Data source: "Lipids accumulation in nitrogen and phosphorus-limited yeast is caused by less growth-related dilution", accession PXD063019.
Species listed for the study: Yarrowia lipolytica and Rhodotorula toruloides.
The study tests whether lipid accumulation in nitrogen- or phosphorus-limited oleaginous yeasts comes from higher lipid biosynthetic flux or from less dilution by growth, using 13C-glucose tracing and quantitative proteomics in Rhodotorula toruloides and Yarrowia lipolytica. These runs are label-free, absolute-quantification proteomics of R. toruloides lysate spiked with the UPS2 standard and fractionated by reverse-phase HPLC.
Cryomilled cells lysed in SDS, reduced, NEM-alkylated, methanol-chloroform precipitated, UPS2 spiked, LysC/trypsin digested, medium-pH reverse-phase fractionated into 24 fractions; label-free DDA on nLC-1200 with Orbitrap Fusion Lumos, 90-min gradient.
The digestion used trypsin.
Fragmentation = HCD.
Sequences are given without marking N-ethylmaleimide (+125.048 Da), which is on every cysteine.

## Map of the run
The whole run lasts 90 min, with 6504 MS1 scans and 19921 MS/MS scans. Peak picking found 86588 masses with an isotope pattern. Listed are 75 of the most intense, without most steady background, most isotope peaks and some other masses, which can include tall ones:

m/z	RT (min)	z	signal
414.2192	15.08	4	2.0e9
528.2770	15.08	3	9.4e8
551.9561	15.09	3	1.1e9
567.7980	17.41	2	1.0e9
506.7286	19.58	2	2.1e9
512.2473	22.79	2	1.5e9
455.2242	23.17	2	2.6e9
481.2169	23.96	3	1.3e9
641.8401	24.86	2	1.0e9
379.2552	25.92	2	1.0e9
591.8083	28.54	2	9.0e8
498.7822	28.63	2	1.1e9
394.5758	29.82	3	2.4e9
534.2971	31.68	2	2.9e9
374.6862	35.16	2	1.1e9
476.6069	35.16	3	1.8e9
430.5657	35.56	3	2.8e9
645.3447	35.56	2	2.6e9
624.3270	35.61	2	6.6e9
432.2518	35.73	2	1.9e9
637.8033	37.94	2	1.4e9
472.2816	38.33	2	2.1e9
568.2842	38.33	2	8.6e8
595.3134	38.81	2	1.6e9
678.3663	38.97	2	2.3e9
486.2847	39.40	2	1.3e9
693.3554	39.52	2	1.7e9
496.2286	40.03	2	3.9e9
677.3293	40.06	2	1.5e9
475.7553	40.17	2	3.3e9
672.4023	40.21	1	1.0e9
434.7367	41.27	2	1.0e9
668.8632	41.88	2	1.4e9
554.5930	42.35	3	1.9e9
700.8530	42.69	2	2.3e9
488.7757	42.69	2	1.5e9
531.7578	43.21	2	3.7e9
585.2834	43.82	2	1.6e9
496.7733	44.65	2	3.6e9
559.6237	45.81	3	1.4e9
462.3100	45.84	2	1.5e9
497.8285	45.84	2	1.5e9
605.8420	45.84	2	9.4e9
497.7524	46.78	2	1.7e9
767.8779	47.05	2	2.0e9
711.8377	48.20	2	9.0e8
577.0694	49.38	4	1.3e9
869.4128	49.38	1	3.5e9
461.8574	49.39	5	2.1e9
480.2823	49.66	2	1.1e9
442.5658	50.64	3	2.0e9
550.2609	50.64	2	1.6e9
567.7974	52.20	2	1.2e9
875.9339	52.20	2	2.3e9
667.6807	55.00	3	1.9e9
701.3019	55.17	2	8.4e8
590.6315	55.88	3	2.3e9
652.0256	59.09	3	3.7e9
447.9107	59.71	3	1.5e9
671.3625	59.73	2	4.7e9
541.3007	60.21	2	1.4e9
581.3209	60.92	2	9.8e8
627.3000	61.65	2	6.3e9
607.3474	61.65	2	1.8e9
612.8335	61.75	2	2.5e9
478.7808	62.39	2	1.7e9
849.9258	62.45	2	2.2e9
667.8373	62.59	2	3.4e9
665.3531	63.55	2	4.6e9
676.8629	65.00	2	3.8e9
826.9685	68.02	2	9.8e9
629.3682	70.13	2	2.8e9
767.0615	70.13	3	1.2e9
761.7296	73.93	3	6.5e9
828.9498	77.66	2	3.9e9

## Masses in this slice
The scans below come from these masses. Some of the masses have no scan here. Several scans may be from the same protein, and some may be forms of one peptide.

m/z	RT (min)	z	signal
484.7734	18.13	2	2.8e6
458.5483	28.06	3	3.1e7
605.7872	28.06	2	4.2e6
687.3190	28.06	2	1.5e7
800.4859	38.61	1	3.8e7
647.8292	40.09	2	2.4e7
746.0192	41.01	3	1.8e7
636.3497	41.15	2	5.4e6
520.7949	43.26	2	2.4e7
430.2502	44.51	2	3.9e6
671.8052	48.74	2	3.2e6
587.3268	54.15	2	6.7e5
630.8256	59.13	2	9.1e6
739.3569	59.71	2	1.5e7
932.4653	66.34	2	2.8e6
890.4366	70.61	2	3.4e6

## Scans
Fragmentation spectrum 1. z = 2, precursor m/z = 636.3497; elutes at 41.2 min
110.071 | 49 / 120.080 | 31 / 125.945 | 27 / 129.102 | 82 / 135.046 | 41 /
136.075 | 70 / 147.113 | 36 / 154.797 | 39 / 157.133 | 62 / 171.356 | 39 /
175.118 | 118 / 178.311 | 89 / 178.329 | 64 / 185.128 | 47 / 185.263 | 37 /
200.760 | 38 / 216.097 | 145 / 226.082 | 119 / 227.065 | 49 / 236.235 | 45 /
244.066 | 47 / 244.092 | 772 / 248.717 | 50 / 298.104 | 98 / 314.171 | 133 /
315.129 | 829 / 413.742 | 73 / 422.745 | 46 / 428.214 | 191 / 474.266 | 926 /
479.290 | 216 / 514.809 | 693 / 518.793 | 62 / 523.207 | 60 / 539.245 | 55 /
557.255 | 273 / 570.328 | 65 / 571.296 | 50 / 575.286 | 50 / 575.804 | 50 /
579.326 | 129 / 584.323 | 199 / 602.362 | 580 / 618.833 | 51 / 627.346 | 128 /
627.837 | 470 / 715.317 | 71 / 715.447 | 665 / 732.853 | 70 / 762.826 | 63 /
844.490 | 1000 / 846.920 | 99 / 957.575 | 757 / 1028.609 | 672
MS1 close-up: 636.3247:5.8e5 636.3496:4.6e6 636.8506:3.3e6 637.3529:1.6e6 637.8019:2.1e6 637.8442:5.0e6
Assignments: y1 = 175.118 | y4 = 474.266 | y5 = 602.362 | y6 = 715.447 | y7 = 844.490 | y7++ = 422.745 | y8 = 957.575 | y8++ = 479.290 | y9 = 1028.609 | y9++ = 514.809 | y10++ = 579.326 | b2 = 244.092 | b3 = 315.129 | b4 = 428.214 | b5 = 557.255 | y7-H2O++ = 413.742 | y10-H2O++ = 570.328 | b2-H2O = 226.082 | b2-NH3 = 227.065 | b3-NH3 = 298.104 | b5-H2O = 539.245 | a2 = 216.097 | p-H2O++ = 627.346 | p-NH3++ = 627.837 | int(AL-CO) = 157.133 | int(AL) = 185.128 | int(EAL) = 314.171
Ranked matches:
1. NEALELKPTTR (prob. 0.99)

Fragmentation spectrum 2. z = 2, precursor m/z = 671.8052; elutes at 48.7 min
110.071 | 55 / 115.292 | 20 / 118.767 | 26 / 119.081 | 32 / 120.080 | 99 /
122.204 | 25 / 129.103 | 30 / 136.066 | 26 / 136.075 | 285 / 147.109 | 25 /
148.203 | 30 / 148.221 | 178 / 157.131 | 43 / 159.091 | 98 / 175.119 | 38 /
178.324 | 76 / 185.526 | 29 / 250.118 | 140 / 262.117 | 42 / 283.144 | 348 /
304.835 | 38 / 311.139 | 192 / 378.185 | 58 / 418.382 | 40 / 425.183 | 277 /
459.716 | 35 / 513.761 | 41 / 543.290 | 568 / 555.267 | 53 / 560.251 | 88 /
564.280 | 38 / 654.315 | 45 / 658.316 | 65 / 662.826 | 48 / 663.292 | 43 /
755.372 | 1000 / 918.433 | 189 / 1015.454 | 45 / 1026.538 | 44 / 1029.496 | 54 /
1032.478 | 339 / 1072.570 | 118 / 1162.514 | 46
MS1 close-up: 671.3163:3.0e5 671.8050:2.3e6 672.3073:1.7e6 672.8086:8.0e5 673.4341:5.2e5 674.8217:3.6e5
Assignments: y1 = 175.119 | y5 = 543.290 | y6 = 658.316 | y7 = 755.372 | y7++ = 378.185 | y8 = 918.433 | y8++ = 459.716 | y9 = 1032.478 | b2 = 311.139 | b3 = 425.183 | y9-NH3 = 1015.454 | y10-NH3 = 1162.514 | a2 = 283.144 | p-NH3++ = 663.292 | int(FN) = 262.117 | F immonium = 120.080 | Y immonium = 136.075
Ranked matches:
1. YFNYPDPAAER (prob. 0.99)

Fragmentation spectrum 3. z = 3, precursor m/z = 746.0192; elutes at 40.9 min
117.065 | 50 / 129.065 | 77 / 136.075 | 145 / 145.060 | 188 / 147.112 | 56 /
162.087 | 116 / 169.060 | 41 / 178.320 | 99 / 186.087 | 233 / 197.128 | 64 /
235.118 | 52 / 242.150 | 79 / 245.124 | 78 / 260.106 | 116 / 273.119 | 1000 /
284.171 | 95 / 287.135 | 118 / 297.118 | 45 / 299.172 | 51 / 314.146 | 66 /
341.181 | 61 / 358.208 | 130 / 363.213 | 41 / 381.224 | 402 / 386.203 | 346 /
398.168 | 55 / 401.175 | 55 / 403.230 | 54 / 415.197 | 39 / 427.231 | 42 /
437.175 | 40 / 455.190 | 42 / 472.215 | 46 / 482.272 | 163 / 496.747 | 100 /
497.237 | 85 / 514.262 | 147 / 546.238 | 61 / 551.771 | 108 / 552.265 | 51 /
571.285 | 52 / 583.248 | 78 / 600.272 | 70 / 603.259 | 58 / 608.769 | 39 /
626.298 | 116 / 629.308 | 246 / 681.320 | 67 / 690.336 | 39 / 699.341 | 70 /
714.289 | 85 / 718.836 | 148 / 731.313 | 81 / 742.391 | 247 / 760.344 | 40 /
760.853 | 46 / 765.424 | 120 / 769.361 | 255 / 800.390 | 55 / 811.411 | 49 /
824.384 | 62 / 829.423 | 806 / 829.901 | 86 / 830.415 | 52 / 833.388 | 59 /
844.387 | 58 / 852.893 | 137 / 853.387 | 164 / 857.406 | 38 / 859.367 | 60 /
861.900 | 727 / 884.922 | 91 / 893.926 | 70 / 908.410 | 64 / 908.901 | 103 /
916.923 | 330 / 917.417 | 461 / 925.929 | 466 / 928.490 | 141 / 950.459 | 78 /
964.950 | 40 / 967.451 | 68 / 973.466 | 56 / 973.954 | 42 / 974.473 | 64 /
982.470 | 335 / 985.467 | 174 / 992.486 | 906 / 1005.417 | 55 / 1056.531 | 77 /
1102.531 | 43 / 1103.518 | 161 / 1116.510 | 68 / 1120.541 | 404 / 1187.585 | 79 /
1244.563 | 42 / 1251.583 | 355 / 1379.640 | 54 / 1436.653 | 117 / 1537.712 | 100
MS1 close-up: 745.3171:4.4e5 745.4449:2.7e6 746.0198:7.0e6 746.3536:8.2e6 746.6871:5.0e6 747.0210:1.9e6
Assignments: y1 = 147.112 | y2 = 284.171 | y3 = 381.224 | y4 = 482.272 | y5 = 629.308 | y6 = 742.391 | y7 = 829.423 | y8 = 992.486 | y8++ = 496.747 | y9 = 1120.541 | y10 = 1251.583 | y10++ = 626.298 | y11 = 1379.640 | y12 = 1436.653 | y12++ = 718.836 | y13 = 1537.712 | y13++ = 769.361 | y14++ = 833.388 | y15++ = 861.900 | y16++ = 925.929 | y17++ = 982.470 | b2 = 145.060 | b3 = 273.119 | b4 = 386.203 | b5 = 514.262 | b6 = 571.285 | b7 = 699.341 | b8 = 800.390 | b9 = 857.406 | b10 = 985.467 | b11 = 1116.510 | b12 = 1244.563 | y3-H2O = 363.213 | y7-CH4SO = 765.424 | y7-H2O = 811.411 | y8-CH4SO = 928.490 | y8-H2O = 974.473 | y9-H2O = 1102.531 | y9-NH3 = 1103.518 | y9-H2O++ = 551.771 | y9-NH3++ = 552.265 | y10-CH4SO = 1187.585 | y13-NH3++ = 760.853 | y14-H2O++ = 824.384 | y15-CH4SO++ = 829.901 | y15-H2O++ = 852.893 | y15-NH3++ = 853.387 | y16-CH4SO++ = 893.926 | y16-H2O++ = 916.923 | y16-NH3++ = 917.417 | y17-H2O++ = 973.466 | y17-NH3++ = 973.954 | b5-NH3 = 497.237 | b10-H2O = 967.451 | a2 = 117.065 | a3 = 245.124 | a4 = 358.208 | int(GQ) = 186.087 | int(PH) = 235.118 | int(QI) = 242.150 | int(QM) = 260.106 | int(GQT) = 287.135 | int(GQI) = 299.172 | int(QGQ) = 314.146 | int(GQIQ) = 427.231 | Y immonium = 136.075
Ranked matches:
1. SGQIQGQTGQMQYSLM(ox)TPHK (prob. 0.99)

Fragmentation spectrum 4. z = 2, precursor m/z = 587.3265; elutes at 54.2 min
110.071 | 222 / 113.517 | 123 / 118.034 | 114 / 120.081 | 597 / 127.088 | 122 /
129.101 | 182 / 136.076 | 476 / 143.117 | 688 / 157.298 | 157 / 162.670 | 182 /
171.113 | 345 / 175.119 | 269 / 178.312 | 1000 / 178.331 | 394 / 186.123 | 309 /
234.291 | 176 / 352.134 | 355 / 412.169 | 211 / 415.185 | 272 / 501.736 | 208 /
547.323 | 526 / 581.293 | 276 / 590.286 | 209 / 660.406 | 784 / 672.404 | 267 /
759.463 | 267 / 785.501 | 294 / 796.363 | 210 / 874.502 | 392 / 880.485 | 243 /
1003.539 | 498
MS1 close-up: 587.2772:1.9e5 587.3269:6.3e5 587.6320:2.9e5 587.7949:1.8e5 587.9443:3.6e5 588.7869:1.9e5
Assignments: -
Ranked matches: no confident match

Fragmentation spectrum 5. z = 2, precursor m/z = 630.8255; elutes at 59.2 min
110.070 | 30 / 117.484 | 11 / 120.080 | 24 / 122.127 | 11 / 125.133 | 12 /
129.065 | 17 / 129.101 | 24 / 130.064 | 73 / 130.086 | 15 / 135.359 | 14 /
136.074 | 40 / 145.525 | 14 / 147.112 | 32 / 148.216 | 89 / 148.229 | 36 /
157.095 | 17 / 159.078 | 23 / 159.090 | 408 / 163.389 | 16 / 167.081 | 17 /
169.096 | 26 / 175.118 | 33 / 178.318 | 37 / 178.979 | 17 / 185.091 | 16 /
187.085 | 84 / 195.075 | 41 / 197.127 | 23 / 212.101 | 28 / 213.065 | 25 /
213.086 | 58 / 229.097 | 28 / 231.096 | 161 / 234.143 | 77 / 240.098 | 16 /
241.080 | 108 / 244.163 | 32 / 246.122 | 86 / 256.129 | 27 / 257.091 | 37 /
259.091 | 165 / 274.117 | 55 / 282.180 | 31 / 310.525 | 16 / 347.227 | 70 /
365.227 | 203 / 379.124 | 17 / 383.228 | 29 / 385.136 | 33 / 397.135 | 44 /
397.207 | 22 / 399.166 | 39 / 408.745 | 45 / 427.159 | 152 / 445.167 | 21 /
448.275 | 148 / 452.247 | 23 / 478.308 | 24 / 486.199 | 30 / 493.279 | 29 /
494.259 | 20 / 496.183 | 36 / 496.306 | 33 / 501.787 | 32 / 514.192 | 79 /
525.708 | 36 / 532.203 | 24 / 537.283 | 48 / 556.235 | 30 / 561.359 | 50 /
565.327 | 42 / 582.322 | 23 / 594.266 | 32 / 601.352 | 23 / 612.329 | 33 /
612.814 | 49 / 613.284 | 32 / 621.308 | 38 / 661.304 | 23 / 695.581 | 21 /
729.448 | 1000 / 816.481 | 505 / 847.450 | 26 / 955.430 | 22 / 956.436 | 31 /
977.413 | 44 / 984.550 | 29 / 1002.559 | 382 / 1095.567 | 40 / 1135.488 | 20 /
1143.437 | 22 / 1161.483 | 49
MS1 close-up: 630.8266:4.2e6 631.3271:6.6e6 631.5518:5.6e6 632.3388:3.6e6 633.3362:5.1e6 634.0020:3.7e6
Assignments: y1 = 147.112 | y2 = 234.143 | y3 = 347.227 | y4 = 448.275 | y5 = 561.359 | y7 = 729.448 | y7++ = 365.227 | y8 = 816.481 | y8++ = 408.745 | y9 = 1002.559 | y9++ = 501.787 | b2 = 259.091 | b3 = 445.167 | b4 = 532.203 | y1-H2O = 129.101 | y1-NH3 = 130.086 | y9-H2O = 984.550 | y9-NH3++ = 493.279 | b2-H2O = 241.080 | b3-H2O = 427.159 | b4-H2O = 514.192 | a2 = 231.096 | int(SP-CO) = 157.095 | int(SP-H2O) = 167.081 | int(PA) = 169.096 | int(SP) = 185.091 | int(WS-CO) = 246.122 | int(SPA) = 256.129 | int(WS) = 274.117 | int(PAL) = 282.180 | int(PALT) = 383.228 | W immonium = 159.090
Ranked matches:
1. EQ(deam)WSPALTISK (prob. 0.95)

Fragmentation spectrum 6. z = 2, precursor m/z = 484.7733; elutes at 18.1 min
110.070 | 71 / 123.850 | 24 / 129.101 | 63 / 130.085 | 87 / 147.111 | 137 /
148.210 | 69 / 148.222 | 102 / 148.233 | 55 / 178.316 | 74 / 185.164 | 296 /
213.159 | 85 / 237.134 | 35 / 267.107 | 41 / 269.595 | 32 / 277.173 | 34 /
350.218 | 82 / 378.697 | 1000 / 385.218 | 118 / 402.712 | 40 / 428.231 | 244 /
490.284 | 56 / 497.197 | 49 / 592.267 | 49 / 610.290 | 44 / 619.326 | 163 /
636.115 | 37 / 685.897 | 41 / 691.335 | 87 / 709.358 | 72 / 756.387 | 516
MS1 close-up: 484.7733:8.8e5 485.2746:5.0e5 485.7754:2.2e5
Assignments: y1 = 147.111 | y4 = 490.284 | y5 = 619.326 | y6 = 756.387 | y6++ = 378.697 | y7++ = 428.231 | b2 = 213.159 | b3 = 350.218 | y1-H2O = 129.101 | y1-NH3 = 130.085 | y4-NH3++ = 237.134 | b6-H2O = 691.335 | b7-H2O++ = 402.712 | a2 = 185.164 | int(HE) = 267.107 | int(HEET) = 497.197 | H immonium = 110.070
Ranked matches:
1. IVHEETIK (prob. 0.99)

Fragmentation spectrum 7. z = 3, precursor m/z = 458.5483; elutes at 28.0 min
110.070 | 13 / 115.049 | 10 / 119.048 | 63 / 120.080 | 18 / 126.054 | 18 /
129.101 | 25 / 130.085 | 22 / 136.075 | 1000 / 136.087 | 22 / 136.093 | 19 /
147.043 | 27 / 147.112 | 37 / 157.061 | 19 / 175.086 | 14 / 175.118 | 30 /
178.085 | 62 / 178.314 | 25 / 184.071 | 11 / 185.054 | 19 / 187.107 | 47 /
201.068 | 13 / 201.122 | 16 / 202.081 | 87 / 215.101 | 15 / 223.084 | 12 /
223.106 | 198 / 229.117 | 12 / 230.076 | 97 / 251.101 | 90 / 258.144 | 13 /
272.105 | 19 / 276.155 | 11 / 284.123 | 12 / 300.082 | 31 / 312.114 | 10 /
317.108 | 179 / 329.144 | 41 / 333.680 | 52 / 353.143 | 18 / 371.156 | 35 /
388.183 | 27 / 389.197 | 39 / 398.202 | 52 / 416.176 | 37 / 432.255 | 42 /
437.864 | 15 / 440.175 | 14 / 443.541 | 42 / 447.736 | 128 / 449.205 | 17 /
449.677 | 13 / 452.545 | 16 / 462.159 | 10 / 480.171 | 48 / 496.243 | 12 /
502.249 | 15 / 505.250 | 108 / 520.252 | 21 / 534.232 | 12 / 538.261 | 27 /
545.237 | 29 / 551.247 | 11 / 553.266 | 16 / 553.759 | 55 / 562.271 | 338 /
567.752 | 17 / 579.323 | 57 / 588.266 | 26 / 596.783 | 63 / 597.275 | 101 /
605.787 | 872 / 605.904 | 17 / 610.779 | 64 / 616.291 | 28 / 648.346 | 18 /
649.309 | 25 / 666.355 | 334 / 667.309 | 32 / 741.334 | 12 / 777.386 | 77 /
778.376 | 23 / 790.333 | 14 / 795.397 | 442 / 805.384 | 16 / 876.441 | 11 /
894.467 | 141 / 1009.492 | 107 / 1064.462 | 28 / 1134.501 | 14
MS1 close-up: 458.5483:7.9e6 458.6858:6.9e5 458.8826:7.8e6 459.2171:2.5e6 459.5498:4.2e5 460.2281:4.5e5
Assignments: y1 = 147.112 | y2 = 276.155 | y3 = 432.255 | y4 = 579.323 | y5 = 666.355 | y5++ = 333.680 | y6 = 795.397 | y6++ = 398.202 | y7 = 894.467 | y7++ = 447.736 | y8 = 1009.492 | y8++ = 505.250 | y9++ = 562.271 | y10++ = 605.787 | b2 = 251.101 | b4 = 480.171 | y1-H2O = 129.101 | y1-NH3 = 130.085 | y2-H2O = 258.144 | y5-H2O = 648.346 | y6-H2O = 777.386 | y6-NH3 = 778.376 | y6-H2O++ = 389.197 | y8-H2O++ = 496.243 | y9-H2O++ = 553.266 | y9-NH3++ = 553.759 | y10-H2O++ = 596.783 | y10-NH3++ = 597.275 | b4-H2O = 462.159 | a2 = 223.106 | p-H2O+++ = 452.545 | int(SN-H2O) = 184.071 | int(DV-CO) = 187.107 | int(VE-CO) = 201.122 | int(SN) = 202.081 | int(DV) = 215.101 | int(VE) = 229.117 | int(ND) = 230.076 | int(SND) = 317.108 | int(NDV) = 329.144 | int(SNDV) = 416.176 | int(ESFR) = 520.252 | F immonium = 120.080 | Y immonium = 136.075
Ranked matches:
1. YSNDVESFREK (prob. 0.99)

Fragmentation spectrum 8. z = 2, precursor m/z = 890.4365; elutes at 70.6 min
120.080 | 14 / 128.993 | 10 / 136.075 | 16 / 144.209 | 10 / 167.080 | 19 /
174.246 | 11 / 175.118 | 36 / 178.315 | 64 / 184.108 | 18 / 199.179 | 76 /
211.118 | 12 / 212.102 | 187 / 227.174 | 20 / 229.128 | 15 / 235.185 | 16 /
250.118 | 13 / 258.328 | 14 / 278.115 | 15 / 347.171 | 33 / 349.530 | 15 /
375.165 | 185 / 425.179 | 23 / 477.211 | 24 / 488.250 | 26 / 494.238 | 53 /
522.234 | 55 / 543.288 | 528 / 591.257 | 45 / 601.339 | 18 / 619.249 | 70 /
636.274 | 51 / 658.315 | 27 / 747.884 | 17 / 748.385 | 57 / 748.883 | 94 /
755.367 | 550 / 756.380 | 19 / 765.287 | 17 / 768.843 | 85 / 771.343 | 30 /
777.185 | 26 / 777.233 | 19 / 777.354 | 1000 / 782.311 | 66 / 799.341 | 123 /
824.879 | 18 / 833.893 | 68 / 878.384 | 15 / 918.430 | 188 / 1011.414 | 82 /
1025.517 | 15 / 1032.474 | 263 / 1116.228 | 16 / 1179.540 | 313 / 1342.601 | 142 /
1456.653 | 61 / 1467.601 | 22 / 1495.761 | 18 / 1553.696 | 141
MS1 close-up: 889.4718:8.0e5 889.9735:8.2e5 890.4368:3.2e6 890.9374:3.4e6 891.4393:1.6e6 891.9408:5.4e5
Compared with scan 2, the neutral mass is about 437.26 Da heavier. The peaks in common include that scan's y1, y5, y6, y7, y8 and y9.
Assignments: y1 = 175.118 | y5 = 543.288 | y6 = 658.315 | y7 = 755.367 | y8 = 918.430 | y9 = 1032.474 | y10 = 1179.540 | y11 = 1342.601 | y12 = 1456.653 | y13 = 1553.696 | y13++ = 777.354 | y14++ = 833.893 | b2 = 227.174 | b5 = 601.339 | b8 = 1025.517 | y13-NH3++ = 768.843 | a2 = 199.179 | int(PN-CO) = 184.108 | int(PN) = 212.102 | int(NY-CO) = 250.118 | int(NY) = 278.115 | int(PNY) = 375.165 | int(NYF) = 425.179 | int(LPNY) = 488.250 | int(PNYF) = 522.234 | int(PNYFN) = 636.274 | int(PNYFNY) = 799.341 | F immonium = 120.080 | Y immonium = 136.075
Ranked matches:
1. LLPNYFNYPDPAAER (prob. 0.99)

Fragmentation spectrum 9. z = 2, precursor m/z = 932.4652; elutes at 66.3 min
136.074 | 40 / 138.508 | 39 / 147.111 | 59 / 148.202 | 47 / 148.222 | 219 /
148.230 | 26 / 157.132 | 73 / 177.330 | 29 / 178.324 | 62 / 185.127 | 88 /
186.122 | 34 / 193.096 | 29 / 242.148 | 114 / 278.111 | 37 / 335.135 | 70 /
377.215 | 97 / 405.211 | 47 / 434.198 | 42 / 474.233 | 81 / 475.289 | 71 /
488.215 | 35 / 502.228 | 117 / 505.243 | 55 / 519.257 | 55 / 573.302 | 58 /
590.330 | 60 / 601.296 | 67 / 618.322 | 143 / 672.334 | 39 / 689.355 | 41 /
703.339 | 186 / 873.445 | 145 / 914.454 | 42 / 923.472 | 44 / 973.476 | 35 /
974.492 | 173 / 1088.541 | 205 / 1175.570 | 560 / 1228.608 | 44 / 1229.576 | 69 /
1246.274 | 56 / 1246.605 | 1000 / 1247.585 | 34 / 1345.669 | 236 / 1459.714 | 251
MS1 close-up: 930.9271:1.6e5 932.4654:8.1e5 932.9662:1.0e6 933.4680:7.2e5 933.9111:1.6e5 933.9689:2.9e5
Assignments: y1 = 147.111 | y4 = 475.289 | y5 = 703.339 | y7 = 873.445 | y8 = 974.492 | y9 = 1088.541 | y10 = 1175.570 | y11 = 1246.605 | y12 = 1345.669 | y13 = 1459.714 | b2 = 185.127 | b3 = 242.148 | b4 = 405.211 | b5 = 519.257 | b6 = 618.322 | b7 = 689.355 | y11-NH3 = 1229.576 | b5-NH3 = 502.228 | b6-NH3 = 601.296 | b7-NH3 = 672.334 | b10-H2O = 973.476 | a2 = 157.132 | a4 = 377.215 | a6 = 590.330 | int(YN) = 278.111 | int(GYN) = 335.135 | int(GYNV) = 434.198 | Y immonium = 136.074
Ranked matches:
1. ALGYNVASNTGICSQLK (prob. 0.99)

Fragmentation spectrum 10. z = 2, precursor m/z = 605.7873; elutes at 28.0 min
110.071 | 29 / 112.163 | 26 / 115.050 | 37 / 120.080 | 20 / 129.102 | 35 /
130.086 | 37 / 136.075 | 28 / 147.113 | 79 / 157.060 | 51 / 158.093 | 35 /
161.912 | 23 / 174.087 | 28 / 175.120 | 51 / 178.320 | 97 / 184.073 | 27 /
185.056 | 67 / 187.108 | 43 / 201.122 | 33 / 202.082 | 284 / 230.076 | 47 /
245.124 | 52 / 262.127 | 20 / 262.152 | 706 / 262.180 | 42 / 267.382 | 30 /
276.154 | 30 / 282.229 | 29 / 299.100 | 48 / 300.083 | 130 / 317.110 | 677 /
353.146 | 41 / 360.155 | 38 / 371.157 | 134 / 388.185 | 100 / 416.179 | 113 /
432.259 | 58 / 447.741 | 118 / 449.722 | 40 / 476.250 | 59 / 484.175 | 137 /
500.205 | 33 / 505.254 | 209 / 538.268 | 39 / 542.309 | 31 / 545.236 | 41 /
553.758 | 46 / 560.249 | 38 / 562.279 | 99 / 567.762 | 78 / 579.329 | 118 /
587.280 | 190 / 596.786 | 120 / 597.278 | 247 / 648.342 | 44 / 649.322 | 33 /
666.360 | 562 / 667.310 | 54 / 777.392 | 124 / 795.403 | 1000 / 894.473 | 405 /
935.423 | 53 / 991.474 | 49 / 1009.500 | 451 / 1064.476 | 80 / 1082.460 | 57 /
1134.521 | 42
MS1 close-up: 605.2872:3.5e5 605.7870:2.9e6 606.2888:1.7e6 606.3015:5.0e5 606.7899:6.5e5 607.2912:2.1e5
Compared with scan 7, the neutral mass is about 163.06 Da lighter. The two peak together, so the shorter may have broken off the longer in the ion source. The peaks in common include scan 7's y4, y5, y6, y7, y7++, y8, y8++ and y9++. Moved by the same mass: that scan's b4 to 317.110 (b3 here).
Assignments: y1 = 147.113 | y2 = 276.154 | y3 = 432.259 | y4 = 579.329 | y5 = 666.360 | y6 = 795.403 | y7 = 894.473 | y7++ = 447.741 | y8 = 1009.500 | y8++ = 505.254 | y9++ = 562.279 | b2 = 202.082 | b3 = 317.110 | b4 = 416.179 | b8 = 935.423 | b9 = 1064.476 | y1-H2O = 129.102 | y1-NH3 = 130.086 | y5-H2O = 648.342 | y6-H2O = 777.392 | y9-NH3++ = 553.758 | b2-H2O = 184.073 | b2-NH3 = 185.056 | b3-H2O = 299.100 | b3-NH3 = 300.083 | a2 = 174.087 | a4 = 388.185 | p-H2O++ = 596.786 | p-NH3++ = 597.278 | int(ND) = 230.076 | F immonium = 120.080
Ranked matches:
1. SNDVESFREK (prob. 0.99)

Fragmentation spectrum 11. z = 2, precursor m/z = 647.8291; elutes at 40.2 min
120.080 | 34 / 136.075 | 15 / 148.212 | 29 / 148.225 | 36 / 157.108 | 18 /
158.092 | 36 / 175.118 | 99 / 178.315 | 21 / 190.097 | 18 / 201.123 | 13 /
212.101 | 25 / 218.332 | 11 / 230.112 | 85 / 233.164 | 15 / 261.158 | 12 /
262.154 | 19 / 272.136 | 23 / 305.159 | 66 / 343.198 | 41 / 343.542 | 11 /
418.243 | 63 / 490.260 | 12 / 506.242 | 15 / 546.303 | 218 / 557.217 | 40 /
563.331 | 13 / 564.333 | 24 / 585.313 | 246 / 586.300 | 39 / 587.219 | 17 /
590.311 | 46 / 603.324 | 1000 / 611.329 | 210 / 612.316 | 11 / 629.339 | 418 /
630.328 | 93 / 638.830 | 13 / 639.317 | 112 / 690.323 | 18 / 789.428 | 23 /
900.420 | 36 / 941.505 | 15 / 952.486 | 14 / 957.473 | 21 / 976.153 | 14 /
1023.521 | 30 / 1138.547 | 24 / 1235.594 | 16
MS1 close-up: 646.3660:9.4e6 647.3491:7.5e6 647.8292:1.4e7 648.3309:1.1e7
Assignments: y1 = 175.118 | y7 = 789.428 | y8 = 952.486 | y9 = 1023.521 | y10 = 1138.547 | b2 = 272.136 | b4 = 506.242 | b6 = 690.323 | b9 = 957.473 | y1-H2O = 157.108 | y1-NH3 = 158.092 | p-H2O++ = 638.830 | p-NH3++ = 639.317 | Y immonium = 136.075
Ranked matches:
1. RDAYPSPLGYR (prob. 0.90)

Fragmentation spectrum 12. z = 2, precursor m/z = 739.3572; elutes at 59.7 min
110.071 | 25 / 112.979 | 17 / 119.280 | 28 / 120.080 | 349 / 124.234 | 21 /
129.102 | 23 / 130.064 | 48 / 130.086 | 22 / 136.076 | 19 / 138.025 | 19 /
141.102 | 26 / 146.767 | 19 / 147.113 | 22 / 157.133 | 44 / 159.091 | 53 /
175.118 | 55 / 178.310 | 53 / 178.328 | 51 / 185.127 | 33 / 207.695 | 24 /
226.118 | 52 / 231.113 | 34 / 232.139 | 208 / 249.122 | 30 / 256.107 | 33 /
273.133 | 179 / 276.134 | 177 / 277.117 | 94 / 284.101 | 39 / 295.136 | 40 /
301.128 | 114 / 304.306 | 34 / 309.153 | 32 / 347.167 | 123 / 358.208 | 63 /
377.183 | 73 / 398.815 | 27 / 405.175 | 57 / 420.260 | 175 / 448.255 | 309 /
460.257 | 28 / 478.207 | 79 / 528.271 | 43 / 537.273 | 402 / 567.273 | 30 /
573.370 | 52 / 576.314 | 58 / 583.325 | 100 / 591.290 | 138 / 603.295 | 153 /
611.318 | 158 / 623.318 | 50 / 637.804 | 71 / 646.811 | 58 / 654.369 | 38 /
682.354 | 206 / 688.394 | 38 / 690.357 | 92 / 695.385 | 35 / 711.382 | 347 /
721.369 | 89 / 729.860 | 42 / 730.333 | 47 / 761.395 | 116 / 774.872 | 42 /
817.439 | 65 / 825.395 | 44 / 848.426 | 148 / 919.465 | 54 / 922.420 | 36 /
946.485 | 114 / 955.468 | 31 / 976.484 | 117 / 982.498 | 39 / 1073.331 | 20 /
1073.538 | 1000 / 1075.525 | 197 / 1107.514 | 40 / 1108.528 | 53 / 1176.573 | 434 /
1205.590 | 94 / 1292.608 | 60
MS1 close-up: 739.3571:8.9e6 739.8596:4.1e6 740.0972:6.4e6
Assignments: -
Ranked matches: unassigned

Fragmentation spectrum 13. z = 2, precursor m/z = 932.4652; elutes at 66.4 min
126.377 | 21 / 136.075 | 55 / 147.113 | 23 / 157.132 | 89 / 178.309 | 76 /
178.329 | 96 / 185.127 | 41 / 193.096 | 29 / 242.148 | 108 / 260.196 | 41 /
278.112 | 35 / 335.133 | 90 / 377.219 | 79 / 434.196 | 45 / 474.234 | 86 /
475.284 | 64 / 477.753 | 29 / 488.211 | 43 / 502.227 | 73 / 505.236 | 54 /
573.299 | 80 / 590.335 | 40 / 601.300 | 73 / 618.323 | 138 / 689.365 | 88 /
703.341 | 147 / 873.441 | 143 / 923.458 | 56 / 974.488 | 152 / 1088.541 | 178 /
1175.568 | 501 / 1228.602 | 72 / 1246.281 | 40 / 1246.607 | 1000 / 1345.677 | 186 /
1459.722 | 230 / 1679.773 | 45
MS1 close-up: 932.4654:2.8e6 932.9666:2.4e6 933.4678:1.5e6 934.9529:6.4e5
The same precursor as scan 9 and at about the same time. Recurring here: scan 9's y5, y7, y8, y9, y10, y11, y12 and y13.
Assignments: y1 = 147.113 | y2 = 260.196 | y4 = 475.284 | y5 = 703.341 | y7 = 873.441 | y8 = 974.488 | y9 = 1088.541 | y10 = 1175.568 | y11 = 1246.607 | y12 = 1345.677 | y13 = 1459.722 | y15 = 1679.773 | b2 = 185.127 | b3 = 242.148 | b6 = 618.323 | b7 = 689.365 | y11-H2O = 1228.602 | b5-NH3 = 502.227 | b6-NH3 = 601.300 | a2 = 157.132 | p-H2O++ = 923.458 | int(YN) = 278.112 | int(GYN) = 335.133 | Y immonium = 136.075
Ranked matches:
1. ALGYNVASNTGICSQLK (prob. 0.99)

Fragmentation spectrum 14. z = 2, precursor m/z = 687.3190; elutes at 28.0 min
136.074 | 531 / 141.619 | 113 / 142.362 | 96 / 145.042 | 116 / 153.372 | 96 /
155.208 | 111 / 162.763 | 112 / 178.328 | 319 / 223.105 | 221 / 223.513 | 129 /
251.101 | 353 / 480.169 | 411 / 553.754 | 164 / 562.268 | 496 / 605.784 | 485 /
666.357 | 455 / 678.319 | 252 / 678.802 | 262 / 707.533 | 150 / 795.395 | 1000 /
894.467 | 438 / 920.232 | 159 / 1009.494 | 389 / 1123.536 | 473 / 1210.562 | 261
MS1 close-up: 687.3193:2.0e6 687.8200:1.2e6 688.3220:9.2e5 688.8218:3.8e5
Same neutral mass as scan 7, in a different charge state and at about the same time. Recurring here: scan 7's b2, b4, y5, y6, y7, y8, y9++ and y10++.
Assignments: y5 = 666.357 | y6 = 795.395 | y7 = 894.467 | y8 = 1009.494 | y9 = 1123.536 | y9++ = 562.268 | y10 = 1210.562 | y10++ = 605.784 | b2 = 251.101 | b4 = 480.169 | y9-NH3++ = 553.754 | a2 = 223.105 | p-H2O++ = 678.319 | p-NH3++ = 678.802 | Y immonium = 136.074
Ranked matches:
1. YSNDVESFREK (prob. 0.99)

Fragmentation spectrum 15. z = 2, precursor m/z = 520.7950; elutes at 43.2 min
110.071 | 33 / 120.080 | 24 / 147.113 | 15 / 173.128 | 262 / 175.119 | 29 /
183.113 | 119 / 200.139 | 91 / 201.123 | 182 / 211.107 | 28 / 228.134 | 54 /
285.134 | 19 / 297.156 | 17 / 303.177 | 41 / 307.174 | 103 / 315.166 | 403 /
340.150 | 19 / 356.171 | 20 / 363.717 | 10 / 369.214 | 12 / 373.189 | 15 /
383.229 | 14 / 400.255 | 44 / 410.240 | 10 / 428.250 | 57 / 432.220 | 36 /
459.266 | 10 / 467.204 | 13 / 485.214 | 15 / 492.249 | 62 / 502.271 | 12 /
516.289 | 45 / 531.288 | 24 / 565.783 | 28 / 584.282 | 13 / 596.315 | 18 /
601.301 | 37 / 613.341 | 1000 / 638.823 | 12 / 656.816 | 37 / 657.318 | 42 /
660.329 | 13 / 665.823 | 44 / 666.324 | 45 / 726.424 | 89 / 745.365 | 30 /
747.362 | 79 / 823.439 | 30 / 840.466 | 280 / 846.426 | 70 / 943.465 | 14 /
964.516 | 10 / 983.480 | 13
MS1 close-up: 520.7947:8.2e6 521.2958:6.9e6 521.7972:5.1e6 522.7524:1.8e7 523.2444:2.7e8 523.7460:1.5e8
Assignments: y1 = 175.119 | y2 = 303.177 | y4 = 459.266 | y5 = 516.289 | y6 = 613.341 | y6++ = 307.174 | y7 = 726.424 | y7++ = 363.717 | y8 = 840.466 | b2 = 201.123 | b3 = 315.166 | b4 = 428.250 | y6-NH3 = 596.315 | y8-NH3 = 823.439 | b2-H2O = 183.113 | b3-H2O = 297.156 | b4-H2O = 410.240 | a2 = 173.128 | a4 = 400.255 | int(IN-CO) = 200.139 | int(IN) = 228.134
Ranked matches:
1. SINLPGGVQR (prob. 0.99)

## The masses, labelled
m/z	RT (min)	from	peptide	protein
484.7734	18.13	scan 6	IVHEETIK	Methionine aminopeptidase (A0A061BCS9)
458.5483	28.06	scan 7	YSNDVESFREK	RHTO0S13e03092g1_1 (A0A061BIU3)
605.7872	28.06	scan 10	SNDVESFREK	RHTO0S13e03092g1_1 (A0A061BIU3)
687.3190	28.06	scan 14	YSNDVESFREK	RHTO0S13e03092g1_1 (A0A061BIU3)
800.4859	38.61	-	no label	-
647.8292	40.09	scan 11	RDAYPSPLGYR	Methionine aminopeptidase (A0A061BCS9)
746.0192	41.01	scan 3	SGQIQGQTGQMQYSLM(ox)TPHK	S-methyl-5'-thioadenosine phosphorylase (A0A2T0AH34)
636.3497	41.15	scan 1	NEALELKPTTR	[histone H3]-trimethyl-L-lysine(4) demethylase (A0A0K3CE53)
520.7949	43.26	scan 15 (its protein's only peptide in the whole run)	SINLPGGVQR	BY PROTMAP: gi|342319344|gb|EGU11293.1| Exosome complex exonuclease rrp4 [Rhodotorula glutinis ATCC 204091] (A0A0K3CB64) (rests on one peptide)
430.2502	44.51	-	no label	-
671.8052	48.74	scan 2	YFNYPDPAAER	S-methyl-5'-thioadenosine phosphorylase (A0A2T0AH34)
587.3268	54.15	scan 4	no label	-
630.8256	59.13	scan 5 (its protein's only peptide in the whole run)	EQ(deam)WSPALTISK	E2 ubiquitin-conjugating enzyme (A0A511KAW0) (rests on one peptide)
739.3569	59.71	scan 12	no label	-
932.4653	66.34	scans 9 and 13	ALGYNVASNTGICSQLK	[histone H3]-trimethyl-L-lysine(4) demethylase (A0A0K3CE53)
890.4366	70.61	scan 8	LLPNYFNYPDPAAER	S-methyl-5'-thioadenosine phosphorylase (A0A2T0AH34)

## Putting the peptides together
- Scans 1, 9 and 13: 2 peptides of [histone H3]-trimethyl-L-lysine(4) demethylase (FGENESH: predicted gene_7.265, A0A0K3CE53). These scans cover residues 293-309 and 401-411 of its 1045 residues.
- Scans 2, 3 and 8: 3 peptides of S-methyl-5'-thioadenosine phosphorylase (AAT19DRAFT_8372, A0A2T0AH34). These scans cover residues 281-300 and 313-327 of its 354 residues.
- Scans 6 and 11: 2 peptides of Methionine aminopeptidase (RHTO0S_15e01772g, A0A061BCS9). These scans cover residues 192-210 of its 423 residues.
- Scans 7, 10 and 14: 2 peptides of RHTO0S13e03092g1_1 (RHTO0S_13e03092g, A0A061BIU3). These scans cover residues 69-79 of its 144 residues.